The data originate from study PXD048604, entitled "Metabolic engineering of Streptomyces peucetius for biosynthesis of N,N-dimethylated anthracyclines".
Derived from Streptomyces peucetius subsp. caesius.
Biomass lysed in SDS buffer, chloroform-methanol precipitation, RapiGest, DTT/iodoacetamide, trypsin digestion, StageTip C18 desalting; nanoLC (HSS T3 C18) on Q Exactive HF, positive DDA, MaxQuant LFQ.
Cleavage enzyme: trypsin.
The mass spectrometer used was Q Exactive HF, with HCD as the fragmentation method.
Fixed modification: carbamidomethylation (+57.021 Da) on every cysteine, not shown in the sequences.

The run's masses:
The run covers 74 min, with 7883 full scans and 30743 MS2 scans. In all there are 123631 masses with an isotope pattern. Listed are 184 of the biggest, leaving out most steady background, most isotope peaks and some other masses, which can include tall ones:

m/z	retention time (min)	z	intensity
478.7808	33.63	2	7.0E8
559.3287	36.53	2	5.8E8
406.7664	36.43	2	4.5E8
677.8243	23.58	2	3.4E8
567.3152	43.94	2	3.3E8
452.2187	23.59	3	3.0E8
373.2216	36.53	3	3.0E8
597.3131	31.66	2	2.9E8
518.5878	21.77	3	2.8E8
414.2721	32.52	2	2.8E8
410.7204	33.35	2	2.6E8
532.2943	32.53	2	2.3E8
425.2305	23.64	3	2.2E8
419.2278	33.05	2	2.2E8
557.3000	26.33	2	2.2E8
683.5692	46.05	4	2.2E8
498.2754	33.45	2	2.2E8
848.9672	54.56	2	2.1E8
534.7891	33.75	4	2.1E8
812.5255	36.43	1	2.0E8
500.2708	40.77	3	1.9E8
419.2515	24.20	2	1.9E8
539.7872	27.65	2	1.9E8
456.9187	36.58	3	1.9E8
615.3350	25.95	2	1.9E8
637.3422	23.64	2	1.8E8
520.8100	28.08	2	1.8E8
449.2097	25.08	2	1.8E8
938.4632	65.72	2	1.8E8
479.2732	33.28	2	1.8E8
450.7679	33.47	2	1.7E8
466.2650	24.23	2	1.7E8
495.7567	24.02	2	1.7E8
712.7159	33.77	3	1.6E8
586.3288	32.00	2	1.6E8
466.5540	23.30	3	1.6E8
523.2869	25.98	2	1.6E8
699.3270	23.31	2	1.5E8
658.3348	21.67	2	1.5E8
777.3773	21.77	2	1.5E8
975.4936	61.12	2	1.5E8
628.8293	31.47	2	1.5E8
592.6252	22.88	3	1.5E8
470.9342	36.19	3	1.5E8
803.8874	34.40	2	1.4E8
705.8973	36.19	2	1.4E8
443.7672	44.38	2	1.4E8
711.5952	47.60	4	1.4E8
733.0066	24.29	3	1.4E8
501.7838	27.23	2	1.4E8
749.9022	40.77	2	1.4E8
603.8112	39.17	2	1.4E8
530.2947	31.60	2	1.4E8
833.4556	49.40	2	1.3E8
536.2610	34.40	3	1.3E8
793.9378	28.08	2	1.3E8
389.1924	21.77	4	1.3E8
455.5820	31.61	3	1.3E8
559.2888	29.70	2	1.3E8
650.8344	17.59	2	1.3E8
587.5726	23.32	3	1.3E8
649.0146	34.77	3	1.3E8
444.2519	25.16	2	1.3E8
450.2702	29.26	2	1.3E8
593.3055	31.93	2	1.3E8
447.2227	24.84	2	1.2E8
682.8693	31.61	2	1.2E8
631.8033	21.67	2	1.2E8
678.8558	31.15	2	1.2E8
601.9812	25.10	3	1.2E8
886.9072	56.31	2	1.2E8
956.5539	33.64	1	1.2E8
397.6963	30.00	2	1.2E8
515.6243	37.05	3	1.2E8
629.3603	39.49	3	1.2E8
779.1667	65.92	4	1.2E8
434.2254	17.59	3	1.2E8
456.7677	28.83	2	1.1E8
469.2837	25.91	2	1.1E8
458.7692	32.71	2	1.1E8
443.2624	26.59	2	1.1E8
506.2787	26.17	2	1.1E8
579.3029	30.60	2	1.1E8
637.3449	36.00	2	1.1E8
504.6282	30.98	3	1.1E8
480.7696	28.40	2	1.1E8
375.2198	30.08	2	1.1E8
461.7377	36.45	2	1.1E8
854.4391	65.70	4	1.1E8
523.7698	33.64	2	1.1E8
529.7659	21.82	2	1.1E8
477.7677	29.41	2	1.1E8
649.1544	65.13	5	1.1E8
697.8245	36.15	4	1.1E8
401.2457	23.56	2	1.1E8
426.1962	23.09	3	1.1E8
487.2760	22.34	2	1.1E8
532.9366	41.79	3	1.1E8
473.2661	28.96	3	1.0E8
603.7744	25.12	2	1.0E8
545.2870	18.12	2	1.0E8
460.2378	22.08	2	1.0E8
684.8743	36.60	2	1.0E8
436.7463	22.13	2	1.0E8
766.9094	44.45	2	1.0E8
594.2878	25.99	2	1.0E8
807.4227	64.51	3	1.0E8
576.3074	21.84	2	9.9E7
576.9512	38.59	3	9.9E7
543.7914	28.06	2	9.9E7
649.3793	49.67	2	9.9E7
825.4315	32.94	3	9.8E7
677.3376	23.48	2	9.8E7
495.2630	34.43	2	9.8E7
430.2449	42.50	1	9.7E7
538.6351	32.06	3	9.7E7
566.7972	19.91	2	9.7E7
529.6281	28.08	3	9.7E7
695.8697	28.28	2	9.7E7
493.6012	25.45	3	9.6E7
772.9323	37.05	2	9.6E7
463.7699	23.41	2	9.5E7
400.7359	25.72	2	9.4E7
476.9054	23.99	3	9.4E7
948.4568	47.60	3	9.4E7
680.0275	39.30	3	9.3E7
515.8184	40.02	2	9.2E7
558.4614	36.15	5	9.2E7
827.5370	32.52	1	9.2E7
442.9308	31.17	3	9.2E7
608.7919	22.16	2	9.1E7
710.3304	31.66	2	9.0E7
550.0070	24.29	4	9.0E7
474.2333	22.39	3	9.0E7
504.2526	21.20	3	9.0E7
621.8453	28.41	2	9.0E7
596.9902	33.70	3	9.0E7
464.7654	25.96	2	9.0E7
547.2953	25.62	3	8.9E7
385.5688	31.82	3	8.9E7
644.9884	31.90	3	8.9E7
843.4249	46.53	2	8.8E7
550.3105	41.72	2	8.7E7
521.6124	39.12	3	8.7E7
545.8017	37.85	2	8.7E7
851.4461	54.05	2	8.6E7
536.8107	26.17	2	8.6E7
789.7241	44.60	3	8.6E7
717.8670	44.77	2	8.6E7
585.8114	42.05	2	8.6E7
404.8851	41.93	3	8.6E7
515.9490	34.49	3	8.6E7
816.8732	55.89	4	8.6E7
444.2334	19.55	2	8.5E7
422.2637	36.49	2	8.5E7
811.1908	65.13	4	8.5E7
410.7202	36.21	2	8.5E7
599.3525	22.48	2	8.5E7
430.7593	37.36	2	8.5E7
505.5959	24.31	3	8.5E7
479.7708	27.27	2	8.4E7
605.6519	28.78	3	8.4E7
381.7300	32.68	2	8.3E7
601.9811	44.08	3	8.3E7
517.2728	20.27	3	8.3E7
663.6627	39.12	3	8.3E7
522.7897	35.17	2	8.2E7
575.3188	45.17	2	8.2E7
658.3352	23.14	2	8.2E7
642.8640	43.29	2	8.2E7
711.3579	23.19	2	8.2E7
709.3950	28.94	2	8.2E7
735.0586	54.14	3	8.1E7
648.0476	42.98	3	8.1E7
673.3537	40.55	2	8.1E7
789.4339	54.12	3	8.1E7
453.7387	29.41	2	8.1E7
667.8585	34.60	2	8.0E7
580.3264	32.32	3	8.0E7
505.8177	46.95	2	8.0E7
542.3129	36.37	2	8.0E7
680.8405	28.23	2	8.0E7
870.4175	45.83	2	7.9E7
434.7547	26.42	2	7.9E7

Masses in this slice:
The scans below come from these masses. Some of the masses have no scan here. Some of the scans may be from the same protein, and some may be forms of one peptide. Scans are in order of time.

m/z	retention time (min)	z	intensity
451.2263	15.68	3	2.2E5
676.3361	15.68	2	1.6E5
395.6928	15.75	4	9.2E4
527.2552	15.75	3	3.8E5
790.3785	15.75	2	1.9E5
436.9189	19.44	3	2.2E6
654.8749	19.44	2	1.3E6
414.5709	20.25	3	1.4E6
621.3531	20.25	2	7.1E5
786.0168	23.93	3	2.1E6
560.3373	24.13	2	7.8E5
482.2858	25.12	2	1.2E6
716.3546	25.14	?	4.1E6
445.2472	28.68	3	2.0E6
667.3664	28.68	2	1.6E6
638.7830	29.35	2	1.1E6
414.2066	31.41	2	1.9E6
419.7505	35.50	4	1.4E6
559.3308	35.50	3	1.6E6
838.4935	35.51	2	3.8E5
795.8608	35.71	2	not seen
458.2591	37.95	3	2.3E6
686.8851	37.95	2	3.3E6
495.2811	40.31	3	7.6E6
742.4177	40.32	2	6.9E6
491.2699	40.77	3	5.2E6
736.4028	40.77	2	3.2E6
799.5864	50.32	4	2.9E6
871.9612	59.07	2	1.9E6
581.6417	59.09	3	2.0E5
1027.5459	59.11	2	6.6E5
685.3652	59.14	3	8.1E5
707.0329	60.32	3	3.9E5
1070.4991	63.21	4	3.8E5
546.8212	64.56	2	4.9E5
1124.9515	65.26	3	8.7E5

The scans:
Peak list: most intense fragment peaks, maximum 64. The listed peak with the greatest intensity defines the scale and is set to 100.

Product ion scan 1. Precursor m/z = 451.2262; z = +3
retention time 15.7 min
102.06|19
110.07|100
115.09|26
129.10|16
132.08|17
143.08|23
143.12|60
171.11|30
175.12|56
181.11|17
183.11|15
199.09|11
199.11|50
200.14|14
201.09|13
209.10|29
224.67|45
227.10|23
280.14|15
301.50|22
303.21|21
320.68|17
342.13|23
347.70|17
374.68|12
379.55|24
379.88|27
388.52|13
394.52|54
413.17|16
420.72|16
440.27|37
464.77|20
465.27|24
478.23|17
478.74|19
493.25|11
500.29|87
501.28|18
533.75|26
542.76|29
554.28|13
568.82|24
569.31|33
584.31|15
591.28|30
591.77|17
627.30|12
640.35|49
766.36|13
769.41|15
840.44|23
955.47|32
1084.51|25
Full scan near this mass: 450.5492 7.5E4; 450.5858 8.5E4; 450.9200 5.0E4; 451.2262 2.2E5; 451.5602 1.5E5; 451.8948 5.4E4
Proposed sequence: VAPEDAEAEHKR
Posterior probability: 99%
Peaks accounted for: [(102.06, "Imm-E"), (110.07, "Imm-H"), (143.12, "a2"), (171.11, "b2"), (175.12, "y1"), (199.11, "int. PE-CO"), (201.09, "int. AE"), (227.10, "int. PE"), (303.21, "y2"), (320.68, "y5++"), (342.13, "int. PED"), (394.52, "y10+++"), (413.17, "int. APED"), (420.72, "y7++"), (440.27, "y3"), (478.23, "y8++"), (478.74, "y8++ 13C"), (533.75, "y9-H2O++"), (542.76, "y9++"), (569.31, "y4"), (591.28, "y10++"), (640.35, "y5"), (769.41, "y6"), (840.44, "y7"), (955.47, "y8"), (1084.51, "y9")]

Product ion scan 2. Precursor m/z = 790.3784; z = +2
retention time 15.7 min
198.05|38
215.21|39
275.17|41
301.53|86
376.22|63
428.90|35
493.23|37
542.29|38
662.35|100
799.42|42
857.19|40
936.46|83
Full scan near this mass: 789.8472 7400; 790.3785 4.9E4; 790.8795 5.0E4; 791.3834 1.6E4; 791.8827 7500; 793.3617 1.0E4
Proposed sequence: LSAAADDHHGASATGAK
Posterior probability: 90%
Peaks accounted for: [(275.17, "y3"), (376.22, "y4"), (662.35, "y8"), (799.42, "y9"), (936.46, "y10")]

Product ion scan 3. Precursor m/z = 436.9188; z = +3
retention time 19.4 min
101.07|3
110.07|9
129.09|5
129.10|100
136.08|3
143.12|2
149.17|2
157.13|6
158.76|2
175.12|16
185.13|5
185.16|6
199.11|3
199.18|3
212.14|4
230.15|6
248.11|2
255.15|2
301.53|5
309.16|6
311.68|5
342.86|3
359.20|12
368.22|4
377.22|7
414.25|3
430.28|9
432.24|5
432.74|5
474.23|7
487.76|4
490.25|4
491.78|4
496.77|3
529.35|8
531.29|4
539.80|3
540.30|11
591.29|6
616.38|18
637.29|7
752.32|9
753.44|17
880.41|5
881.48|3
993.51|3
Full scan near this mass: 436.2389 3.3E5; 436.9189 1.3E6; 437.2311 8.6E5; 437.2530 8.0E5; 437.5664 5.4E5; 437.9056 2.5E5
Proposed sequence: TKPTQHSVAALR
Posterior probability: 99%
Peaks accounted for: [(101.07, "Imm-Q"), (110.07, "Imm-H"), (175.12, "y1"), (212.14, "b2-H2O"), (230.15, "b2"), (368.22, "y7-H2O++"), (377.22, "y7++"), (430.28, "y4"), (432.24, "y8-H2O++"), (432.74, "y8-NH3++"), (491.78, "y9++"), (529.35, "y5"), (531.29, "y10-H2O++"), (540.30, "y10++"), (616.38, "y6"), (753.44, "y7")]
Apparently also in the isolation window: KTSLKDYDSPR, 3+, precursor 437.23. Ions: y3 359.20, y4 474.23, y5 637.29, y8 993.51

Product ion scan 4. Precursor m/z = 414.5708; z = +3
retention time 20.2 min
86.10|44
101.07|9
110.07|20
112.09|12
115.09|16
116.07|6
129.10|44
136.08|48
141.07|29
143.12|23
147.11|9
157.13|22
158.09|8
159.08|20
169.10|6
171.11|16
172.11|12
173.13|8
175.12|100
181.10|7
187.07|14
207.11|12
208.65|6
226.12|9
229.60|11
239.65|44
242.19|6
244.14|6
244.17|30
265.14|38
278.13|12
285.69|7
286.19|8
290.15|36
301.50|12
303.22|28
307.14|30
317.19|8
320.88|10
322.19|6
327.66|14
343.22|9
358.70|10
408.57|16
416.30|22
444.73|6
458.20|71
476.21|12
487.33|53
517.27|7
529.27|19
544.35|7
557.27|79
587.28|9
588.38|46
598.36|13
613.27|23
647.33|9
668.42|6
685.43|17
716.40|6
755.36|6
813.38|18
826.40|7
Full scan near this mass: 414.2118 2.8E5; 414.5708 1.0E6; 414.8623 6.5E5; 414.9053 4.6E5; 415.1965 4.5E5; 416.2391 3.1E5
Proposed sequence: ADRDVPTAIKR
Posterior probability: 99%
Peaks accounted for: [(86.10, "Imm-L/I"), (112.09, "Imm-R-NH3"), (158.09, "y1-NH3"), (159.08, "a2"), (175.12, "y1"), (187.07, "b2"), (208.65, "y3++"), (229.60, "b4++"), (242.19, "int. IK"), (285.69, "y5-H2O++"), (286.19, "y2-NH3"), (303.22, "y2"), (327.66, "b6++"), (343.22, "y6++"), (408.57, "prec-H2O+++"), (416.30, "y3"), (458.20, "b4"), (487.33, "y4"), (529.27, "a5"), (557.27, "b5"), (588.38, "y5"), (685.43, "y6"), (755.36, "b7"), (826.40, "b8")]

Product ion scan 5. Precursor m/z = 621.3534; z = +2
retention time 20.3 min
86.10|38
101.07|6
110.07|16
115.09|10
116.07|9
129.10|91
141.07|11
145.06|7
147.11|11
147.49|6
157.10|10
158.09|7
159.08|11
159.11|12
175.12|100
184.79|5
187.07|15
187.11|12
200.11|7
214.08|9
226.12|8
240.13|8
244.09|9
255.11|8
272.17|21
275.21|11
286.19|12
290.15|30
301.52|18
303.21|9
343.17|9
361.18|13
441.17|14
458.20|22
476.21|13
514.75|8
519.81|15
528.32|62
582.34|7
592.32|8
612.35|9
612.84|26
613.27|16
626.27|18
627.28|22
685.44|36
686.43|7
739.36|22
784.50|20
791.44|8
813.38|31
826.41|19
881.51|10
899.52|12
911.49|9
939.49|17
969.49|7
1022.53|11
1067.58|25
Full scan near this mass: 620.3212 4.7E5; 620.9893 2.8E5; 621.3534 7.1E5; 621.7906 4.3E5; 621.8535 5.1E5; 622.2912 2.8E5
The same neutral mass as scan 4, in a different charge state and at about the same time. Shared peaks include scan 4's b2, b4, b8, y1, y2 and y6.
Proposed sequence: ADRDVPTAIKR
Posterior probability: 99%
Peaks accounted for: [(86.10, "Imm-L/I"), (158.09, "y1-NH3"), (159.08, "a2"), (175.12, "y1"), (187.07, "b2"), (286.19, "y2-NH3"), (303.21, "y2"), (343.17, "b3"), (441.17, "b4-NH3"), (458.20, "b4"), (519.81, "y9-NH3++"), (528.32, "y9++"), (612.35, "prec-H2O++"), (612.84, "prec-NH3++"), (685.44, "y6"), (784.50, "y7"), (826.41, "b8"), (881.51, "y8-H2O"), (899.52, "y8"), (911.49, "a9"), (939.49, "b9"), (1067.58, "b10")]

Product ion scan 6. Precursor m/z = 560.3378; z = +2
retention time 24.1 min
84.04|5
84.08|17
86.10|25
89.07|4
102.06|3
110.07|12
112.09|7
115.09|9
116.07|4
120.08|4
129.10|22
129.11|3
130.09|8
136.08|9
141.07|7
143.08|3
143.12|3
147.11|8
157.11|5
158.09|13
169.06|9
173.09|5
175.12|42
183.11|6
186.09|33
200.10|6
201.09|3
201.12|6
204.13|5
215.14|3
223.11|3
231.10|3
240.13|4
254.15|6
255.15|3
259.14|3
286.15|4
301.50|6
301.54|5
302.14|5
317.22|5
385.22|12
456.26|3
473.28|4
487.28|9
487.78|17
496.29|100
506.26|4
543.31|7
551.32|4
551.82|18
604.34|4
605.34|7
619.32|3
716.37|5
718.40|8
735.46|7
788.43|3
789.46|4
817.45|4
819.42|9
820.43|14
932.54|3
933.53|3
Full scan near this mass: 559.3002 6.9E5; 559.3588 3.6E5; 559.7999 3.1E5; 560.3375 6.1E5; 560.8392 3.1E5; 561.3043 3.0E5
Proposed sequence: RLDAYVVRK
Posterior probability: 99%
Peaks accounted for: [(84.08, "Imm-K-NH3"), (86.10, "Imm-L/I"), (112.09, "Imm-R-NH3"), (129.10, "y1-H2O"), (129.11, "a1"), (130.09, "y1-NH3"), (136.08, "Imm-Y"), (147.11, "y1"), (385.22, "b3"), (456.26, "b4"), (473.28, "y8-H2O++"), (487.28, "b8++"), (551.82, "prec-NH3++"), (619.32, "b5"), (735.46, "y6"), (817.45, "b7")]

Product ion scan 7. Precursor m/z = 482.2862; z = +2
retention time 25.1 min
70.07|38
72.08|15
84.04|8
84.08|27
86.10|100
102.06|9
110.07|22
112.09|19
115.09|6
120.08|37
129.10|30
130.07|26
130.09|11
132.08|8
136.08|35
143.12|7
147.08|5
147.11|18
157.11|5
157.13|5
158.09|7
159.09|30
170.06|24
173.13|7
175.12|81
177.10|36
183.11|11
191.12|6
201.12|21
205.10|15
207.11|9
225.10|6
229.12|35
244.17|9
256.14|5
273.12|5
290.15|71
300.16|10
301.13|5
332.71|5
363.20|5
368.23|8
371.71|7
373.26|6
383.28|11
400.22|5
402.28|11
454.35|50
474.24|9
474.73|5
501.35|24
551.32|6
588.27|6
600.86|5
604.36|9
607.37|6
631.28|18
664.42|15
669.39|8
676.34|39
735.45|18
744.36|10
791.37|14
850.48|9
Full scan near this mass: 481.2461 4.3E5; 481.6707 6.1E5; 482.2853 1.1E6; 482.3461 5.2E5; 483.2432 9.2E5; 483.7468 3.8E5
Against scan 6, this peptide measures about 156.10 Da lighter. The peaks in common include scan 6's y1 and y6. Shifted by that mass: scan 6's b3 to 229.12 (b2 here), b4 to 300.16 (b3 here).
Proposed sequence: LDAYVVRK
Posterior probability: 99%
Peaks accounted for: [(72.08, "Imm-V"), (84.08, "Imm-K-NH3"), (86.10, "Imm-L/I"), (112.09, "Imm-R-NH3"), (129.10, "y1-H2O"), (130.09, "y1-NH3"), (136.08, "Imm-Y"), (147.11, "y1"), (201.12, "a2"), (229.12, "b2"), (300.16, "b3"), (332.71, "y5++"), (368.23, "y6++"), (402.28, "y3"), (501.35, "y4"), (664.42, "y5"), (735.45, "y6"), (850.48, "y7")]

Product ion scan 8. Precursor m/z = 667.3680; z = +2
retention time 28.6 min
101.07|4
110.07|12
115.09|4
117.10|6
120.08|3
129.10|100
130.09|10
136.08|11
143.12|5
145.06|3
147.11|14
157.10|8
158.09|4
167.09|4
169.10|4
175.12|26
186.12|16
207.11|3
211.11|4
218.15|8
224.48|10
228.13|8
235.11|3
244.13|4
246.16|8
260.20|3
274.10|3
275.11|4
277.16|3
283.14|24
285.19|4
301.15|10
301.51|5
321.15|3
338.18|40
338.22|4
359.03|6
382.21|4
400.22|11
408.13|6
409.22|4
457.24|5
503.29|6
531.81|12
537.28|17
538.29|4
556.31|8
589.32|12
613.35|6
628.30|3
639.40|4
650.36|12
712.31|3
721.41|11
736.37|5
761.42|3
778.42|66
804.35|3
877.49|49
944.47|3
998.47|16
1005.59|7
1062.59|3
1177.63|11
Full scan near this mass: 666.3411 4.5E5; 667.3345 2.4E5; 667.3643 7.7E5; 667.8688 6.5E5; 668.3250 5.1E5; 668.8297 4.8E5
Proposed sequence: GVDGKVGAIQYAR
Posterior probability: 99%
Peaks accounted for: [(101.07, "Imm-Q"), (129.10, "a2"), (136.08, "Imm-Y"), (157.10, "b2"), (158.09, "y1-NH3"), (175.12, "y1"), (186.12, "int. GK"), (207.11, "int. YA-CO"), (228.13, "int. VGA"), (235.11, "int. YA"), (244.13, "a3"), (246.16, "y2"), (285.19, "int. GKV"), (301.15, "int. DGK"), (400.22, "int. VDGK"), (409.22, "y3"), (457.24, "b5"), (503.29, "y9++"), (531.81, "y10++"), (537.28, "y4"), (538.29, "b6-H2O"), (556.31, "b6"), (589.32, "y11++"), (650.36, "y5"), (778.42, "y7"), (877.49, "y8"), (1005.59, "y9"), (1177.63, "y11")]

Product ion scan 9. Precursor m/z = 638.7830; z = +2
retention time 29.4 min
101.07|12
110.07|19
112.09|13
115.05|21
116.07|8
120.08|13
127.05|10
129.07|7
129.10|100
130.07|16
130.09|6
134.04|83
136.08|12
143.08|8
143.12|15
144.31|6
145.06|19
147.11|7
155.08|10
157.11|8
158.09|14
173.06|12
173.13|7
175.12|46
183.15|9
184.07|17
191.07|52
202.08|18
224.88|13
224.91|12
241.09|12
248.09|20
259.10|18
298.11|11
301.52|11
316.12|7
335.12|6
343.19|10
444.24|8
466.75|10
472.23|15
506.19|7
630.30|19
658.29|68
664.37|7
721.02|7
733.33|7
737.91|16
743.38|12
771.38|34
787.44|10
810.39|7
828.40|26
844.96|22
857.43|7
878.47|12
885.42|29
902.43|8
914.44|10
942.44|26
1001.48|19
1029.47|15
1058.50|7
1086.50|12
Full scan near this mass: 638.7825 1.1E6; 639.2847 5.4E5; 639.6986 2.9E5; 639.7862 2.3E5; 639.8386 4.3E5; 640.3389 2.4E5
Proposed sequence: RWEGELGGGSGGD
Posterior probability: 99%
Peaks accounted for: [(112.09, "Imm-R-NH3"), (134.04, "y1"), (173.06, "y2-H2O"), (184.07, "int. GGS-H2O"), (191.07, "y2"), (202.08, "int. GGS"), (248.09, "y3"), (259.10, "int. GGGS"), (335.12, "y4"), (343.19, "b2"), (444.24, "a3"), (472.23, "b3"), (506.19, "y7"), (630.30, "a5"), (658.29, "b5"), (743.38, "a6"), (771.38, "b6"), (810.39, "b7-H2O"), (828.40, "b7"), (857.43, "a8"), (885.42, "b8"), (914.44, "a9"), (942.44, "b9"), (1001.48, "a10"), (1029.47, "b10"), (1058.50, "a11"), (1086.50, "b11")]

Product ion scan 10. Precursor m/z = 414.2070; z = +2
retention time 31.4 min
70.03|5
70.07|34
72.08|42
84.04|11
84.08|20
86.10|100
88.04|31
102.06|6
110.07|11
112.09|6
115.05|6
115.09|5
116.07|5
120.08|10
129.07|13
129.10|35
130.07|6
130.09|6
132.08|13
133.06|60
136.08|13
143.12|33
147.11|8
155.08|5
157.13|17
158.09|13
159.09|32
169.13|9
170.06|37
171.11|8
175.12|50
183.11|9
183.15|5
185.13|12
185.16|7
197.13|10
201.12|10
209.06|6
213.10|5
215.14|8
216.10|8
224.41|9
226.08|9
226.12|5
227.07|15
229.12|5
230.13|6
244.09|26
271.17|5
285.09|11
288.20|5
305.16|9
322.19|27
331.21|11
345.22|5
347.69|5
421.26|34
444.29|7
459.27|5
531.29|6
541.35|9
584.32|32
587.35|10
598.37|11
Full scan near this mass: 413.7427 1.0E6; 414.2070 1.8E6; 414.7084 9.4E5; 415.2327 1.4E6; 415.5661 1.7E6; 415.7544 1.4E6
Proposed sequence: unidentified

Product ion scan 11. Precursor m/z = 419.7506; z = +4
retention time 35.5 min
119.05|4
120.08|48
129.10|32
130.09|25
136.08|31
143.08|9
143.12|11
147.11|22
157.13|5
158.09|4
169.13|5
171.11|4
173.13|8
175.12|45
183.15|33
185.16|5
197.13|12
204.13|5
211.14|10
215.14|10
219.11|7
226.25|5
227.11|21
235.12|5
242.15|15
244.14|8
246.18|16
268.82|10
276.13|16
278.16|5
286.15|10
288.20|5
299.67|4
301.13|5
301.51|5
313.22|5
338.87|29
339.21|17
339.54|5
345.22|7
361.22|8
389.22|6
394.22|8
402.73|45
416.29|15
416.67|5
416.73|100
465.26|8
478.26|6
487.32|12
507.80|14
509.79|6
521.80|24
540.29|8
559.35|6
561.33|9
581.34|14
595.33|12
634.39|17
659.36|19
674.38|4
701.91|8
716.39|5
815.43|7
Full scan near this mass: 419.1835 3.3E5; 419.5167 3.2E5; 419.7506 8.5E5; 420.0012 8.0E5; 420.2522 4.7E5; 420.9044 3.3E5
Proposed sequence: SRPTRPHPLFAGLVK
Posterior probability: 99%
Peaks accounted for: [(120.08, "Imm-F"), (129.10, "y1-H2O"), (130.09, "y1-NH3"), (143.12, "int. GL-CO"), (147.11, "y1"), (171.11, "int. GL"), (183.15, "int. PL-CO"), (211.14, "int. PL"), (219.11, "int. FA"), (227.11, "b2-NH3"), (235.12, "int. PH"), (242.15, "int. AGL"), (244.14, "b2"), (246.18, "y2"), (276.13, "int. FAG"), (278.16, "b7+++"), (299.67, "b5++"), (389.22, "int. LFAG"), (416.29, "y4"), (416.73, "b7++"), (465.26, "b8++"), (487.32, "y5"), (521.80, "b9++"), (595.33, "b10++"), (634.39, "y6"), (659.36, "b12++"), (815.43, "b7-NH3")]

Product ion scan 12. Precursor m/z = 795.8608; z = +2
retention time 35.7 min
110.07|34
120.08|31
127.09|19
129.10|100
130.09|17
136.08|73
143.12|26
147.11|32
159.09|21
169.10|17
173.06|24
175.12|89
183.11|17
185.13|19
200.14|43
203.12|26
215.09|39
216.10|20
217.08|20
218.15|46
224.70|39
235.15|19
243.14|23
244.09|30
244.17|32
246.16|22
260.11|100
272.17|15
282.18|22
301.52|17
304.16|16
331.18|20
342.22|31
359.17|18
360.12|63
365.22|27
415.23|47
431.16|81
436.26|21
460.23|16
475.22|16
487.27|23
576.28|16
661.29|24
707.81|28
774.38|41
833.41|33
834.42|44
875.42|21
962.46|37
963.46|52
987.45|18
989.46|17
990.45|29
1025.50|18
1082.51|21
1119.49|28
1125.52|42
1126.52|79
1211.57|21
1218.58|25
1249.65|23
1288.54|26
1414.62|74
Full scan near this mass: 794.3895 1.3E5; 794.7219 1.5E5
Proposed sequence: DGAETDLDIGHYER
Posterior probability: 99%
Peaks accounted for: [(110.07, "Imm-H"), (136.08, "Imm-Y"), (173.06, "b2"), (175.12, "y1"), (216.10, "a3"), (244.09, "b3"), (304.16, "y2"), (661.29, "y5"), (774.38, "y6"), (987.45, "b10"), (1218.58, "y10")]

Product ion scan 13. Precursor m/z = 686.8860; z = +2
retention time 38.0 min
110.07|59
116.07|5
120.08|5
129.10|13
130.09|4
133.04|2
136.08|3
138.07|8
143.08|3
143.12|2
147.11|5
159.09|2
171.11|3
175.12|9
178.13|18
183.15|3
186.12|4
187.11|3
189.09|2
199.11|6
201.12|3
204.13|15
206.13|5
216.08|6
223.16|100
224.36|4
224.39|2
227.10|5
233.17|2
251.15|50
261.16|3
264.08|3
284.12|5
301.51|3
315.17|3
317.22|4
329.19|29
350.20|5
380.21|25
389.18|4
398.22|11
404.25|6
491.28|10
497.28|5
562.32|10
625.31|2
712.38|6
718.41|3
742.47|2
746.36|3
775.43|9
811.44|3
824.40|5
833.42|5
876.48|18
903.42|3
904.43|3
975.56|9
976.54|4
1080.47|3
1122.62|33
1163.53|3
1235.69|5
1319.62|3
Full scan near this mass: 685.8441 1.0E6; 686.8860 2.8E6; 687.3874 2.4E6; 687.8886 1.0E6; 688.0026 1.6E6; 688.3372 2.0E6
Proposed sequence: HIFVTGGVASSLGK
Posterior probability: 99%
Peaks accounted for: [(110.07, "Imm-H"), (120.08, "Imm-F"), (129.10, "y1-H2O"), (130.09, "y1-NH3"), (143.12, "int. VA-CO"), (147.11, "y1"), (171.11, "int. VA"), (186.12, "y2-H2O"), (187.11, "y2-NH3"), (201.12, "int. VT"), (204.13, "y2"), (223.16, "a2"), (233.17, "int. IF-CO"), (251.15, "b2"), (261.16, "int. IF"), (315.17, "int. VTGG"), (317.22, "y3"), (380.21, "b3-H2O"), (398.22, "b3"), (404.25, "y4"), (491.28, "y5"), (497.28, "b4"), (562.32, "y6"), (712.38, "b7"), (718.41, "y8"), (775.43, "y9"), (811.44, "b8"), (876.48, "y10"), (975.56, "y11"), (1122.62, "y12"), (1235.69, "y13")]

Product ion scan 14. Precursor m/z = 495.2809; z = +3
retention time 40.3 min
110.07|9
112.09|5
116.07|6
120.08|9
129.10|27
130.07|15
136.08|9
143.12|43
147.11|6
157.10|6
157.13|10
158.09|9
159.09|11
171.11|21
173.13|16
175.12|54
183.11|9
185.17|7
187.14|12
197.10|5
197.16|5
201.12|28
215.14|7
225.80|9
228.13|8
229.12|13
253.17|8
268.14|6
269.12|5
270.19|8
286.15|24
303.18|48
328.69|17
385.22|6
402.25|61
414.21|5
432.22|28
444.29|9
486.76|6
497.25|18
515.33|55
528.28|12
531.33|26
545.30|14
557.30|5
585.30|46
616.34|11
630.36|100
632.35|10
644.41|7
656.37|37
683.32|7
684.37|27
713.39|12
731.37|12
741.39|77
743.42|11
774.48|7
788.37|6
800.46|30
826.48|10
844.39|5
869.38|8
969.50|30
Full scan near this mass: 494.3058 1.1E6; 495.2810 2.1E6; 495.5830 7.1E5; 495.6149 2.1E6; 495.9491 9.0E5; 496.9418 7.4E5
Proposed sequence: LREEGVGLDLVQR
Posterior probability: 99%
Peaks accounted for: [(112.09, "Imm-R-NH3"), (129.10, "int. GV-CO"), (143.12, "int. GL-CO"), (157.10, "int. GV"), (158.09, "y1-NH3"), (171.11, "int. GL"), (175.12, "y1"), (201.12, "int. LD-CO"), (228.13, "int. VQ"), (229.12, "int. LD"), (253.17, "b2-NH3"), (270.19, "b2"), (286.15, "y2-NH3"), (303.18, "y2"), (385.22, "y3-NH3"), (402.25, "y3"), (515.33, "y4"), (528.28, "b4"), (557.30, "a5"), (585.30, "b5"), (630.36, "y5"), (656.37, "a6"), (684.37, "b6"), (741.39, "b7"), (800.46, "y7"), (969.50, "b9")]
Apparently also in the isolation window: GRPADWADAIEAGR, 3+, precursor 495.58. Ions: y4 432.22, b5 497.25, y5 545.30, y6 616.34, b6 683.32, y7 731.37

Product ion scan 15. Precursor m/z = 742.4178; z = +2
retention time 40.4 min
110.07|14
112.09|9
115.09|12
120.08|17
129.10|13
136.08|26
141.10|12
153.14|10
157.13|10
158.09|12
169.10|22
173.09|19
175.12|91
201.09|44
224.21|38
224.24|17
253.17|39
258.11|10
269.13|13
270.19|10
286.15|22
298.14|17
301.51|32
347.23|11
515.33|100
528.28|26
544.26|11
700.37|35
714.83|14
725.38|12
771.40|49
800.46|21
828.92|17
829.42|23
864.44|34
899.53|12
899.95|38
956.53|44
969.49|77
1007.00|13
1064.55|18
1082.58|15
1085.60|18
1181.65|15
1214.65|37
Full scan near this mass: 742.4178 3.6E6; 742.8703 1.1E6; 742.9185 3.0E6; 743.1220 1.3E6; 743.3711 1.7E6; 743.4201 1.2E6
Same neutral mass as scan 14, in a different charge state and at about the same time. Shared peaks include scan 14's b2, b4, b9, y1, y4 and y7.
Proposed sequence: LREEGVGLDLVQR
Posterior probability: 99%
Peaks accounted for: [(112.09, "Imm-R-NH3"), (158.09, "y1-NH3"), (175.12, "y1"), (253.17, "b2-NH3"), (270.19, "b2"), (286.15, "y2-NH3"), (515.33, "y4"), (528.28, "b4"), (800.46, "y7"), (899.53, "y8"), (969.49, "b9"), (1082.58, "b10"), (1085.60, "y10"), (1181.65, "b11"), (1214.65, "y11")]

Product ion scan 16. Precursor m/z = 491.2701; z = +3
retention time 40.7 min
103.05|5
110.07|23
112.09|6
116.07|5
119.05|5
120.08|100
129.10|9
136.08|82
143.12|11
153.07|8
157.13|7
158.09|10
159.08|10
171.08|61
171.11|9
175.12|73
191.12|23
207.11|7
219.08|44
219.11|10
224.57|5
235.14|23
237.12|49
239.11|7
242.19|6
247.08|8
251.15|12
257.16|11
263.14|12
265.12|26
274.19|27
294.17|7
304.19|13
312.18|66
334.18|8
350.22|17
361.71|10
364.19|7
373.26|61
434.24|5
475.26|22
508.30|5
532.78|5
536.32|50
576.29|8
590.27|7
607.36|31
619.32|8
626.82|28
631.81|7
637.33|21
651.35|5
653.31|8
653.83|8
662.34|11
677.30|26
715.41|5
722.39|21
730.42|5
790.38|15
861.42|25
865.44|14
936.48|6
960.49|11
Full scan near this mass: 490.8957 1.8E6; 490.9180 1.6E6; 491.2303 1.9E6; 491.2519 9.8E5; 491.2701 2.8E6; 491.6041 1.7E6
Proposed sequence: VLHTEGLDAYVVR
Posterior probability: 99%
Peaks accounted for: [(110.07, "Imm-H"), (112.09, "Imm-R-NH3"), (136.08, "Imm-Y"), (158.09, "y1-NH3"), (175.12, "y1"), (257.16, "y2-NH3"), (274.19, "y2"), (334.18, "int. AYV"), (350.22, "b3"), (373.26, "y3"), (536.32, "y4"), (607.36, "y5"), (619.32, "b6-H2O"), (637.33, "b6"), (722.39, "y6"), (865.44, "b8"), (936.48, "b9")]
Apparently also in the isolation window: DMTYVALSYDHR, 3+, precursor 490.90. Ions: b2 247.08, y2 312.18, y4 590.27, y5 677.30, y6 790.38, y7 861.42, y8 960.49

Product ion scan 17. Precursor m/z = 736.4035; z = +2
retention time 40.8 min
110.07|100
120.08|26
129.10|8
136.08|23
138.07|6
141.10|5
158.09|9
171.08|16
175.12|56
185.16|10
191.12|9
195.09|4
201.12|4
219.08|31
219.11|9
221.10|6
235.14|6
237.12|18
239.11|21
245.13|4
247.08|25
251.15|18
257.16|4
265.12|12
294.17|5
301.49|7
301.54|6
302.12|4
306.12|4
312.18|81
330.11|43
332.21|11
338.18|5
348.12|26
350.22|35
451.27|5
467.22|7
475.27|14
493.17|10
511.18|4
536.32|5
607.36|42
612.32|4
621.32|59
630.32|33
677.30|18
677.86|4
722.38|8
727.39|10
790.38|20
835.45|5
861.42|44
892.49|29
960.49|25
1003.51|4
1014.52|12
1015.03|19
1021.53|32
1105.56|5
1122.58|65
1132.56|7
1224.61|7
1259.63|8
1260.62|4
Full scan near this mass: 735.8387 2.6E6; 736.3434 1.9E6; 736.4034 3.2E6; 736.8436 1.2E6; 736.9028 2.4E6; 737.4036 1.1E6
The same neutral mass as scan 16, at another charge and at about the same time. Recurring here: scan 16's b3, y1, y4, y5 and y6.
Proposed sequence: VLHTEGLDAYVVR
Posterior probability: 99%
Peaks accounted for: [(110.07, "Imm-H"), (136.08, "Imm-Y"), (158.09, "y1-NH3"), (175.12, "y1"), (185.16, "a2"), (221.10, "int. HT-H2O"), (239.11, "int. HT"), (251.15, "int. LH"), (257.16, "y2-NH3"), (332.21, "b3-H2O"), (350.22, "b3"), (451.27, "b4"), (536.32, "y4"), (607.36, "y5"), (621.32, "y11-H2O++"), (630.32, "y11++"), (677.86, "y12-H2O++"), (722.38, "y6"), (892.49, "y8"), (1021.53, "y9"), (1105.56, "y10-NH3"), (1122.58, "y10"), (1259.63, "y11")]
Apparently also in the isolation window: DMTYVALSYDHR, 2+, precursor 735.84. Ions: b2 247.08, y2 312.18, b3 348.12, y5 677.30, y6 790.38, y7 861.42, y8 960.49, y10 1224.61

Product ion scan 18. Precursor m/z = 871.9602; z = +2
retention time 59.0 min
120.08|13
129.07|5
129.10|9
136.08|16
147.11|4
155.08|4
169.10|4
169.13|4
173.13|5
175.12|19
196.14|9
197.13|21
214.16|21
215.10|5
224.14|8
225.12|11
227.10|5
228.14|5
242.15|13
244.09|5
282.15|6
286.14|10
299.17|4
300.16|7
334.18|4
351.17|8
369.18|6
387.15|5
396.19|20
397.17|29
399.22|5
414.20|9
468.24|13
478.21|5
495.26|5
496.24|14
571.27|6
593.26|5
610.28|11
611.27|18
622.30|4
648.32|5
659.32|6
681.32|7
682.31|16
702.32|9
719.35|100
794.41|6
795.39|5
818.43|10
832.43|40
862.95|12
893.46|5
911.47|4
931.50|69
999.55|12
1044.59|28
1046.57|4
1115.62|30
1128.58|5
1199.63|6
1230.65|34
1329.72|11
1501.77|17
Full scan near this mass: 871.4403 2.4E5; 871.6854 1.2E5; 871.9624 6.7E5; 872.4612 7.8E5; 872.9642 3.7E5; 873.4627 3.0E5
Proposed sequence: QLGDVDAIVIPGGFGER
Posterior probability: 99%
Peaks accounted for: [(120.08, "Imm-F"), (155.08, "int. PG"), (175.12, "y1"), (214.16, "a2"), (215.10, "int. DV"), (224.14, "b2-H2O"), (225.12, "b2-NH3"), (242.15, "b2"), (282.15, "b3-NH3"), (286.14, "int. LGD"), (299.17, "b3"), (300.16, "int. DAI"), (387.15, "int. GDVD"), (396.19, "b4-H2O"), (397.17, "b4-NH3"), (399.22, "int. VDAI"), (414.20, "b4"), (495.26, "b5-H2O"), (496.24, "b5-NH3"), (610.28, "b6-H2O"), (611.27, "b6-NH3"), (622.30, "y6"), (681.32, "b7-H2O"), (682.31, "b7-NH3"), (702.32, "y7-NH3"), (719.35, "y7"), (794.41, "b8-H2O"), (795.39, "b8-NH3"), (832.43, "y8"), (862.95, "prec-H2O++"), (931.50, "y9"), (1044.59, "y10"), (1115.62, "y11"), (1230.65, "y12"), (1329.72, "y13"), (1501.77, "y15")]

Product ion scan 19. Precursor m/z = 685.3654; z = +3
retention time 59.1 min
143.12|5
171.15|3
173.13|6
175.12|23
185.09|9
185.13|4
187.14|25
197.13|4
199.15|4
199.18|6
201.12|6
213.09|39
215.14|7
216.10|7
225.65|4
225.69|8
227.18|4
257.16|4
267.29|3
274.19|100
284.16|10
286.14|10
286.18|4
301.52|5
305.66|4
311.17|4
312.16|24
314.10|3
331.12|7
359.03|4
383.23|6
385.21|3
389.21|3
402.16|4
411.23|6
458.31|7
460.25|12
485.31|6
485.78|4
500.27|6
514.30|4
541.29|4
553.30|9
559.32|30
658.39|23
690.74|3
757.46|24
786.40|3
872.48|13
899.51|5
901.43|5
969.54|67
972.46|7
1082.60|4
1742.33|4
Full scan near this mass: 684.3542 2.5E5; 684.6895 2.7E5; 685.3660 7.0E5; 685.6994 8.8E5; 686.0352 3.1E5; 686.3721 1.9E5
Proposed sequence: TIGDLASQDALPDVVVADVR
Posterior probability: 99%
Peaks accounted for: [(175.12, "y1"), (185.09, "int. PD-CO"), (185.13, "int. LA"), (187.14, "a2"), (197.13, "b2-H2O"), (213.09, "int. PD"), (215.14, "b2"), (216.10, "int. SQ"), (257.16, "y2-NH3"), (274.19, "y2"), (286.14, "int. IGD"), (312.16, "int. PDV"), (331.12, "int. SQD"), (389.21, "y3"), (402.16, "int. ASQD"), (411.23, "int. PDVV"), (460.25, "y4"), (500.27, "b5"), (553.30, "b6-H2O"), (559.32, "y5"), (658.39, "y6"), (757.46, "y7"), (786.40, "b8"), (872.48, "y8"), (901.43, "b9"), (969.54, "y9"), (972.46, "b10"), (1082.60, "y10")]

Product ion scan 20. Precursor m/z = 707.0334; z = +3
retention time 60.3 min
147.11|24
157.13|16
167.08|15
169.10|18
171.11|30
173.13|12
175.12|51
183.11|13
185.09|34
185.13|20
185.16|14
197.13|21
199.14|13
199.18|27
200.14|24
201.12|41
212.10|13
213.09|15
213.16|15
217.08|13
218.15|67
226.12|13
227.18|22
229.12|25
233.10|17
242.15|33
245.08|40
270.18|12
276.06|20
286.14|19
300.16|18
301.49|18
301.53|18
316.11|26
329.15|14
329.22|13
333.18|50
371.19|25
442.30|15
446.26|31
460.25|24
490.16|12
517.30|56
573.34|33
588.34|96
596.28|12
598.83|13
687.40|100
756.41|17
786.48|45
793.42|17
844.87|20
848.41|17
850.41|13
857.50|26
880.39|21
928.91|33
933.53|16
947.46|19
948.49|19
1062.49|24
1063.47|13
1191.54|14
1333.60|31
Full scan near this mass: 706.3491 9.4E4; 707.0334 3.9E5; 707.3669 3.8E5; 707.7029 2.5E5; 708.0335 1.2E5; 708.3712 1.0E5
Proposed sequence: KISLMCDVDEAAVVAAIDAK
Posterior probability: 99%
Peaks accounted for: [(147.11, "y1"), (157.13, "int. AI-CO"), (171.11, "int. AV"), (185.13, "int. AI"), (199.14, "int. VV"), (200.14, "y2-H2O"), (201.12, "y2-NH3"), (217.08, "int. DE-CO"), (218.15, "y2"), (229.12, "int. ID"), (242.15, "int. AAV"), (245.08, "int. DE"), (270.18, "int. AVV"), (276.06, "int. CD"), (300.16, "int. AID"), (316.11, "int. DEA"), (329.22, "b3"), (333.18, "y3"), (371.19, "int. EAAV"), (442.30, "b4"), (446.26, "y4"), (490.16, "int. CDVD"), (517.30, "y5"), (573.34, "b5"), (588.34, "y6"), (596.28, "b10++"), (687.40, "y7"), (786.48, "y8"), (848.41, "b7"), (857.50, "y9"), (947.46, "b8"), (1062.49, "b9"), (1191.54, "b10"), (1333.60, "b12")]

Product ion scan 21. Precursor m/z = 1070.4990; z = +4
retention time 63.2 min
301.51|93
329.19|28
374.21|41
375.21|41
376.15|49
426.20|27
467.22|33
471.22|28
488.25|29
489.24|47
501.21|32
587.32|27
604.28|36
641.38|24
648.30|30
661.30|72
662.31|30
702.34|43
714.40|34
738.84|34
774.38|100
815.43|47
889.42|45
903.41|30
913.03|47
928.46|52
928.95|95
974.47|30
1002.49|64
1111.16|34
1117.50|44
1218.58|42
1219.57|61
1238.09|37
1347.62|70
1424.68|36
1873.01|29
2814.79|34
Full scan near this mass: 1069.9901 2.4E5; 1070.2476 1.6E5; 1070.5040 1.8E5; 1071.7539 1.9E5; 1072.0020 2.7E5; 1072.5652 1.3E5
Proposed sequence: LDPYLNVDPGTMNPFQHGEVFVTNDGAETDLDIGHYER at M+3
Posterior probability: 80%
Could also be: LDPYLNVDPGTMN(deam)PFQHGEVFVTNDGAETDLDIGHYER at M+2, 5%
Fragments explained for the first candidate: [(374.21, "int. PYL"), (376.15, "int. DPY"), (467.22, "y3"), (471.22, "b4-H2O"), (488.25, "int. PYLN"), (489.24, "b4"), (501.21, "int. PGTMN"), (587.32, "int. PYLNV"), (604.28, "y4"), (661.30, "y5"), (702.34, "int. PYLNVD"), (774.38, "y6"), (815.43, "b7"), (889.42, "y7"), (903.41, "y16++"), (1002.49, "y8"), (1218.58, "y10"), (1347.62, "y11")]

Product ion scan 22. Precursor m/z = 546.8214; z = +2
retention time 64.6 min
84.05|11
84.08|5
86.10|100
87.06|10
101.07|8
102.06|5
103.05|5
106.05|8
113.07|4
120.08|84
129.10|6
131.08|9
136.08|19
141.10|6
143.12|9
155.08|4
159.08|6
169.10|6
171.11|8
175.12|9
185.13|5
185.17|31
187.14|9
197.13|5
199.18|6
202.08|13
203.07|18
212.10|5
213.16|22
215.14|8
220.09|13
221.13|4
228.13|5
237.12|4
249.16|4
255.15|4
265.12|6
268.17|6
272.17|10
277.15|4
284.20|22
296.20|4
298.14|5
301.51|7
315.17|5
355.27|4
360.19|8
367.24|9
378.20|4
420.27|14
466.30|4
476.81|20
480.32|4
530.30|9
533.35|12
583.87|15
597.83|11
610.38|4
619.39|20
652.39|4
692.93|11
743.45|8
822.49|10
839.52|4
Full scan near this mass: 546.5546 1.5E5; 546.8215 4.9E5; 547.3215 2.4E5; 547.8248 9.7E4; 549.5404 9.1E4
Proposed sequence: VLAVLTYLNS
Posterior probability: 50%
Peaks accounted for: [(86.10, "Imm-L/I"), (87.06, "Imm-N"), (106.05, "y1"), (136.08, "Imm-Y"), (185.17, "a2"), (202.08, "y2-H2O"), (203.07, "y2-NH3"), (213.16, "b2"), (220.09, "y2"), (284.20, "b3"), (315.17, "y3-H2O"), (360.19, "int. LTY-H2O"), (378.20, "int. LTY")]

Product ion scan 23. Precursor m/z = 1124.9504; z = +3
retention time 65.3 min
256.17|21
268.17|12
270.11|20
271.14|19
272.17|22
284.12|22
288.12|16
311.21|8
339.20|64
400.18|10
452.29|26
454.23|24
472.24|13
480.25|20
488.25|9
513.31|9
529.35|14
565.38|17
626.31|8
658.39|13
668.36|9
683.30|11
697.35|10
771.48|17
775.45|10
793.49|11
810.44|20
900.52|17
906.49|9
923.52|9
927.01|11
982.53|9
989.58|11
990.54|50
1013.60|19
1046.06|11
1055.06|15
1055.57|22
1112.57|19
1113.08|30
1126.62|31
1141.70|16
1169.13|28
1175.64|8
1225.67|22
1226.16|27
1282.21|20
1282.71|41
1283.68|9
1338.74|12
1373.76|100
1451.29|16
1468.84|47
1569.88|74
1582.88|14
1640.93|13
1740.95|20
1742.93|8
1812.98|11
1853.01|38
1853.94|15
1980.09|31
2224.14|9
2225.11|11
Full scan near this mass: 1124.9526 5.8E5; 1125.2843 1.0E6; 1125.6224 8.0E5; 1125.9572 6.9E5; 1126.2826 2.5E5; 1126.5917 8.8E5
Proposed sequence: ALATDPQILLLDEPAAGTNPTEKLELEQLIR
Posterior probability: 99%
Peaks accounted for: [(256.17, "b3"), (270.11, "int. ATD-H2O"), (288.12, "int. ATD"), (339.20, "b4-H2O"), (454.23, "b5-H2O"), (472.24, "b5"), (529.35, "y4"), (565.38, "int. PQILL"), (658.39, "y5"), (697.35, "b7"), (771.48, "y6"), (810.44, "b8"), (900.52, "y7"), (906.49, "y16++"), (923.52, "b9"), (990.54, "y18++"), (1013.60, "y8"), (1046.06, "y19-H2O++"), (1055.06, "y19++"), (1055.57, "y19++ 13C"), (1112.57, "y20++"), (1113.08, "y20++ 13C"), (1141.70, "y9"), (1169.13, "y21++"), (1225.67, "y22++"), (1282.21, "y23++"), (1282.71, "y23++ 13C"), (1338.74, "y24++"), (1451.29, "y26++"), (1468.84, "y12"), (1582.88, "y13"), (1740.95, "y15"), (1980.09, "y18"), (2224.14, "y20")]

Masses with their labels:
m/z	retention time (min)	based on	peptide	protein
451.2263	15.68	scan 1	VAPEDAEAEHKR	-
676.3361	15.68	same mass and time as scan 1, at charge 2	VAPEDAEAEHKR	-
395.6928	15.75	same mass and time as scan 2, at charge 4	LSAAADDHHGASATGAK	-
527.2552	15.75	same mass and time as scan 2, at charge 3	LSAAADDHHGASATGAK	-
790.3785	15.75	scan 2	LSAAADDHHGASATGAK	-
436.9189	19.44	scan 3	TKPTQHSVAALR	pyrG
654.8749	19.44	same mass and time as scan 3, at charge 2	TKPTQHSVAALR	pyrG
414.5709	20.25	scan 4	ADRDVPTAIKR	pyrG
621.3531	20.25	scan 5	ADRDVPTAIKR	pyrG
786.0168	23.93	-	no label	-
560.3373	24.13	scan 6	RLDAYVVRK	a variant or close relative of pyrG
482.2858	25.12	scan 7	LDAYVVRK	pyrG
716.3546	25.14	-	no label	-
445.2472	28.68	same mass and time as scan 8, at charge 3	GVDGKVGAIQYAR	pyrG
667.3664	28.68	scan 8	GVDGKVGAIQYAR	pyrG
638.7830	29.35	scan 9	RWEGELGGGSGGD	-
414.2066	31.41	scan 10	no label	-
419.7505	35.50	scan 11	SRPTRPHPLFAGLVK	pyrG
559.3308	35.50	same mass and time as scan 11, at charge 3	SRPTRPHPLFAGLVK	pyrG
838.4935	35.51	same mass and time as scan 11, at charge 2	SRPTRPHPLFAGLVK	pyrG
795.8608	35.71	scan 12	DGAETDLDIGHYER	pyrG
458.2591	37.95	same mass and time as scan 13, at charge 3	HIFVTGGVASSLGK	pyrG
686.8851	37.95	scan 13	HIFVTGGVASSLGK	pyrG
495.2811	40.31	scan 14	LREEGVGLDLVQR	-
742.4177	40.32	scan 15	LREEGVGLDLVQR	-
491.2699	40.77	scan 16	VLHTEGLDAYVVR	pyrG
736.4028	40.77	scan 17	VLHTEGLDAYVVR	pyrG
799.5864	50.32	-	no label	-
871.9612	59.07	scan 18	QLGDVDAIVIPGGFGER	pyrG
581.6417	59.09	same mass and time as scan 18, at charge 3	QLGDVDAIVIPGGFGER	pyrG
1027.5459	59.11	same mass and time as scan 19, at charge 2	TIGDLASQDALPDVVVADVR	Response regulator transcription factor (A0ABY6IC37)
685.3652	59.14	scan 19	TIGDLASQDALPDVVVADVR	Response regulator transcription factor (A0ABY6IC37)
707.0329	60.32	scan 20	KISLMCDVDEAAVVAAIDAK	pyrG
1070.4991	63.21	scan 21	LDPYLNVDPGTMNPFQHGEVFVTNDGAETDLDIGHYER at M+3 (uncertain)	pyrG
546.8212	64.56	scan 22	VLAVLTYLNS (uncertain)	Response regulator transcription factor (A0ABY6IC37), if the peptide is right
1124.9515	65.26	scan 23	ALATDPQILLLDEPAAGTNPTEKLELEQLIR	-

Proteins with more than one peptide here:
- Scans 3, 4, 5, 6, 7, 8, 11, 12, 13, 16, 17, 18, 20 and 21: 12 peptides of CTP synthase (pyrG, A0ABY6I309) or of its close relatives.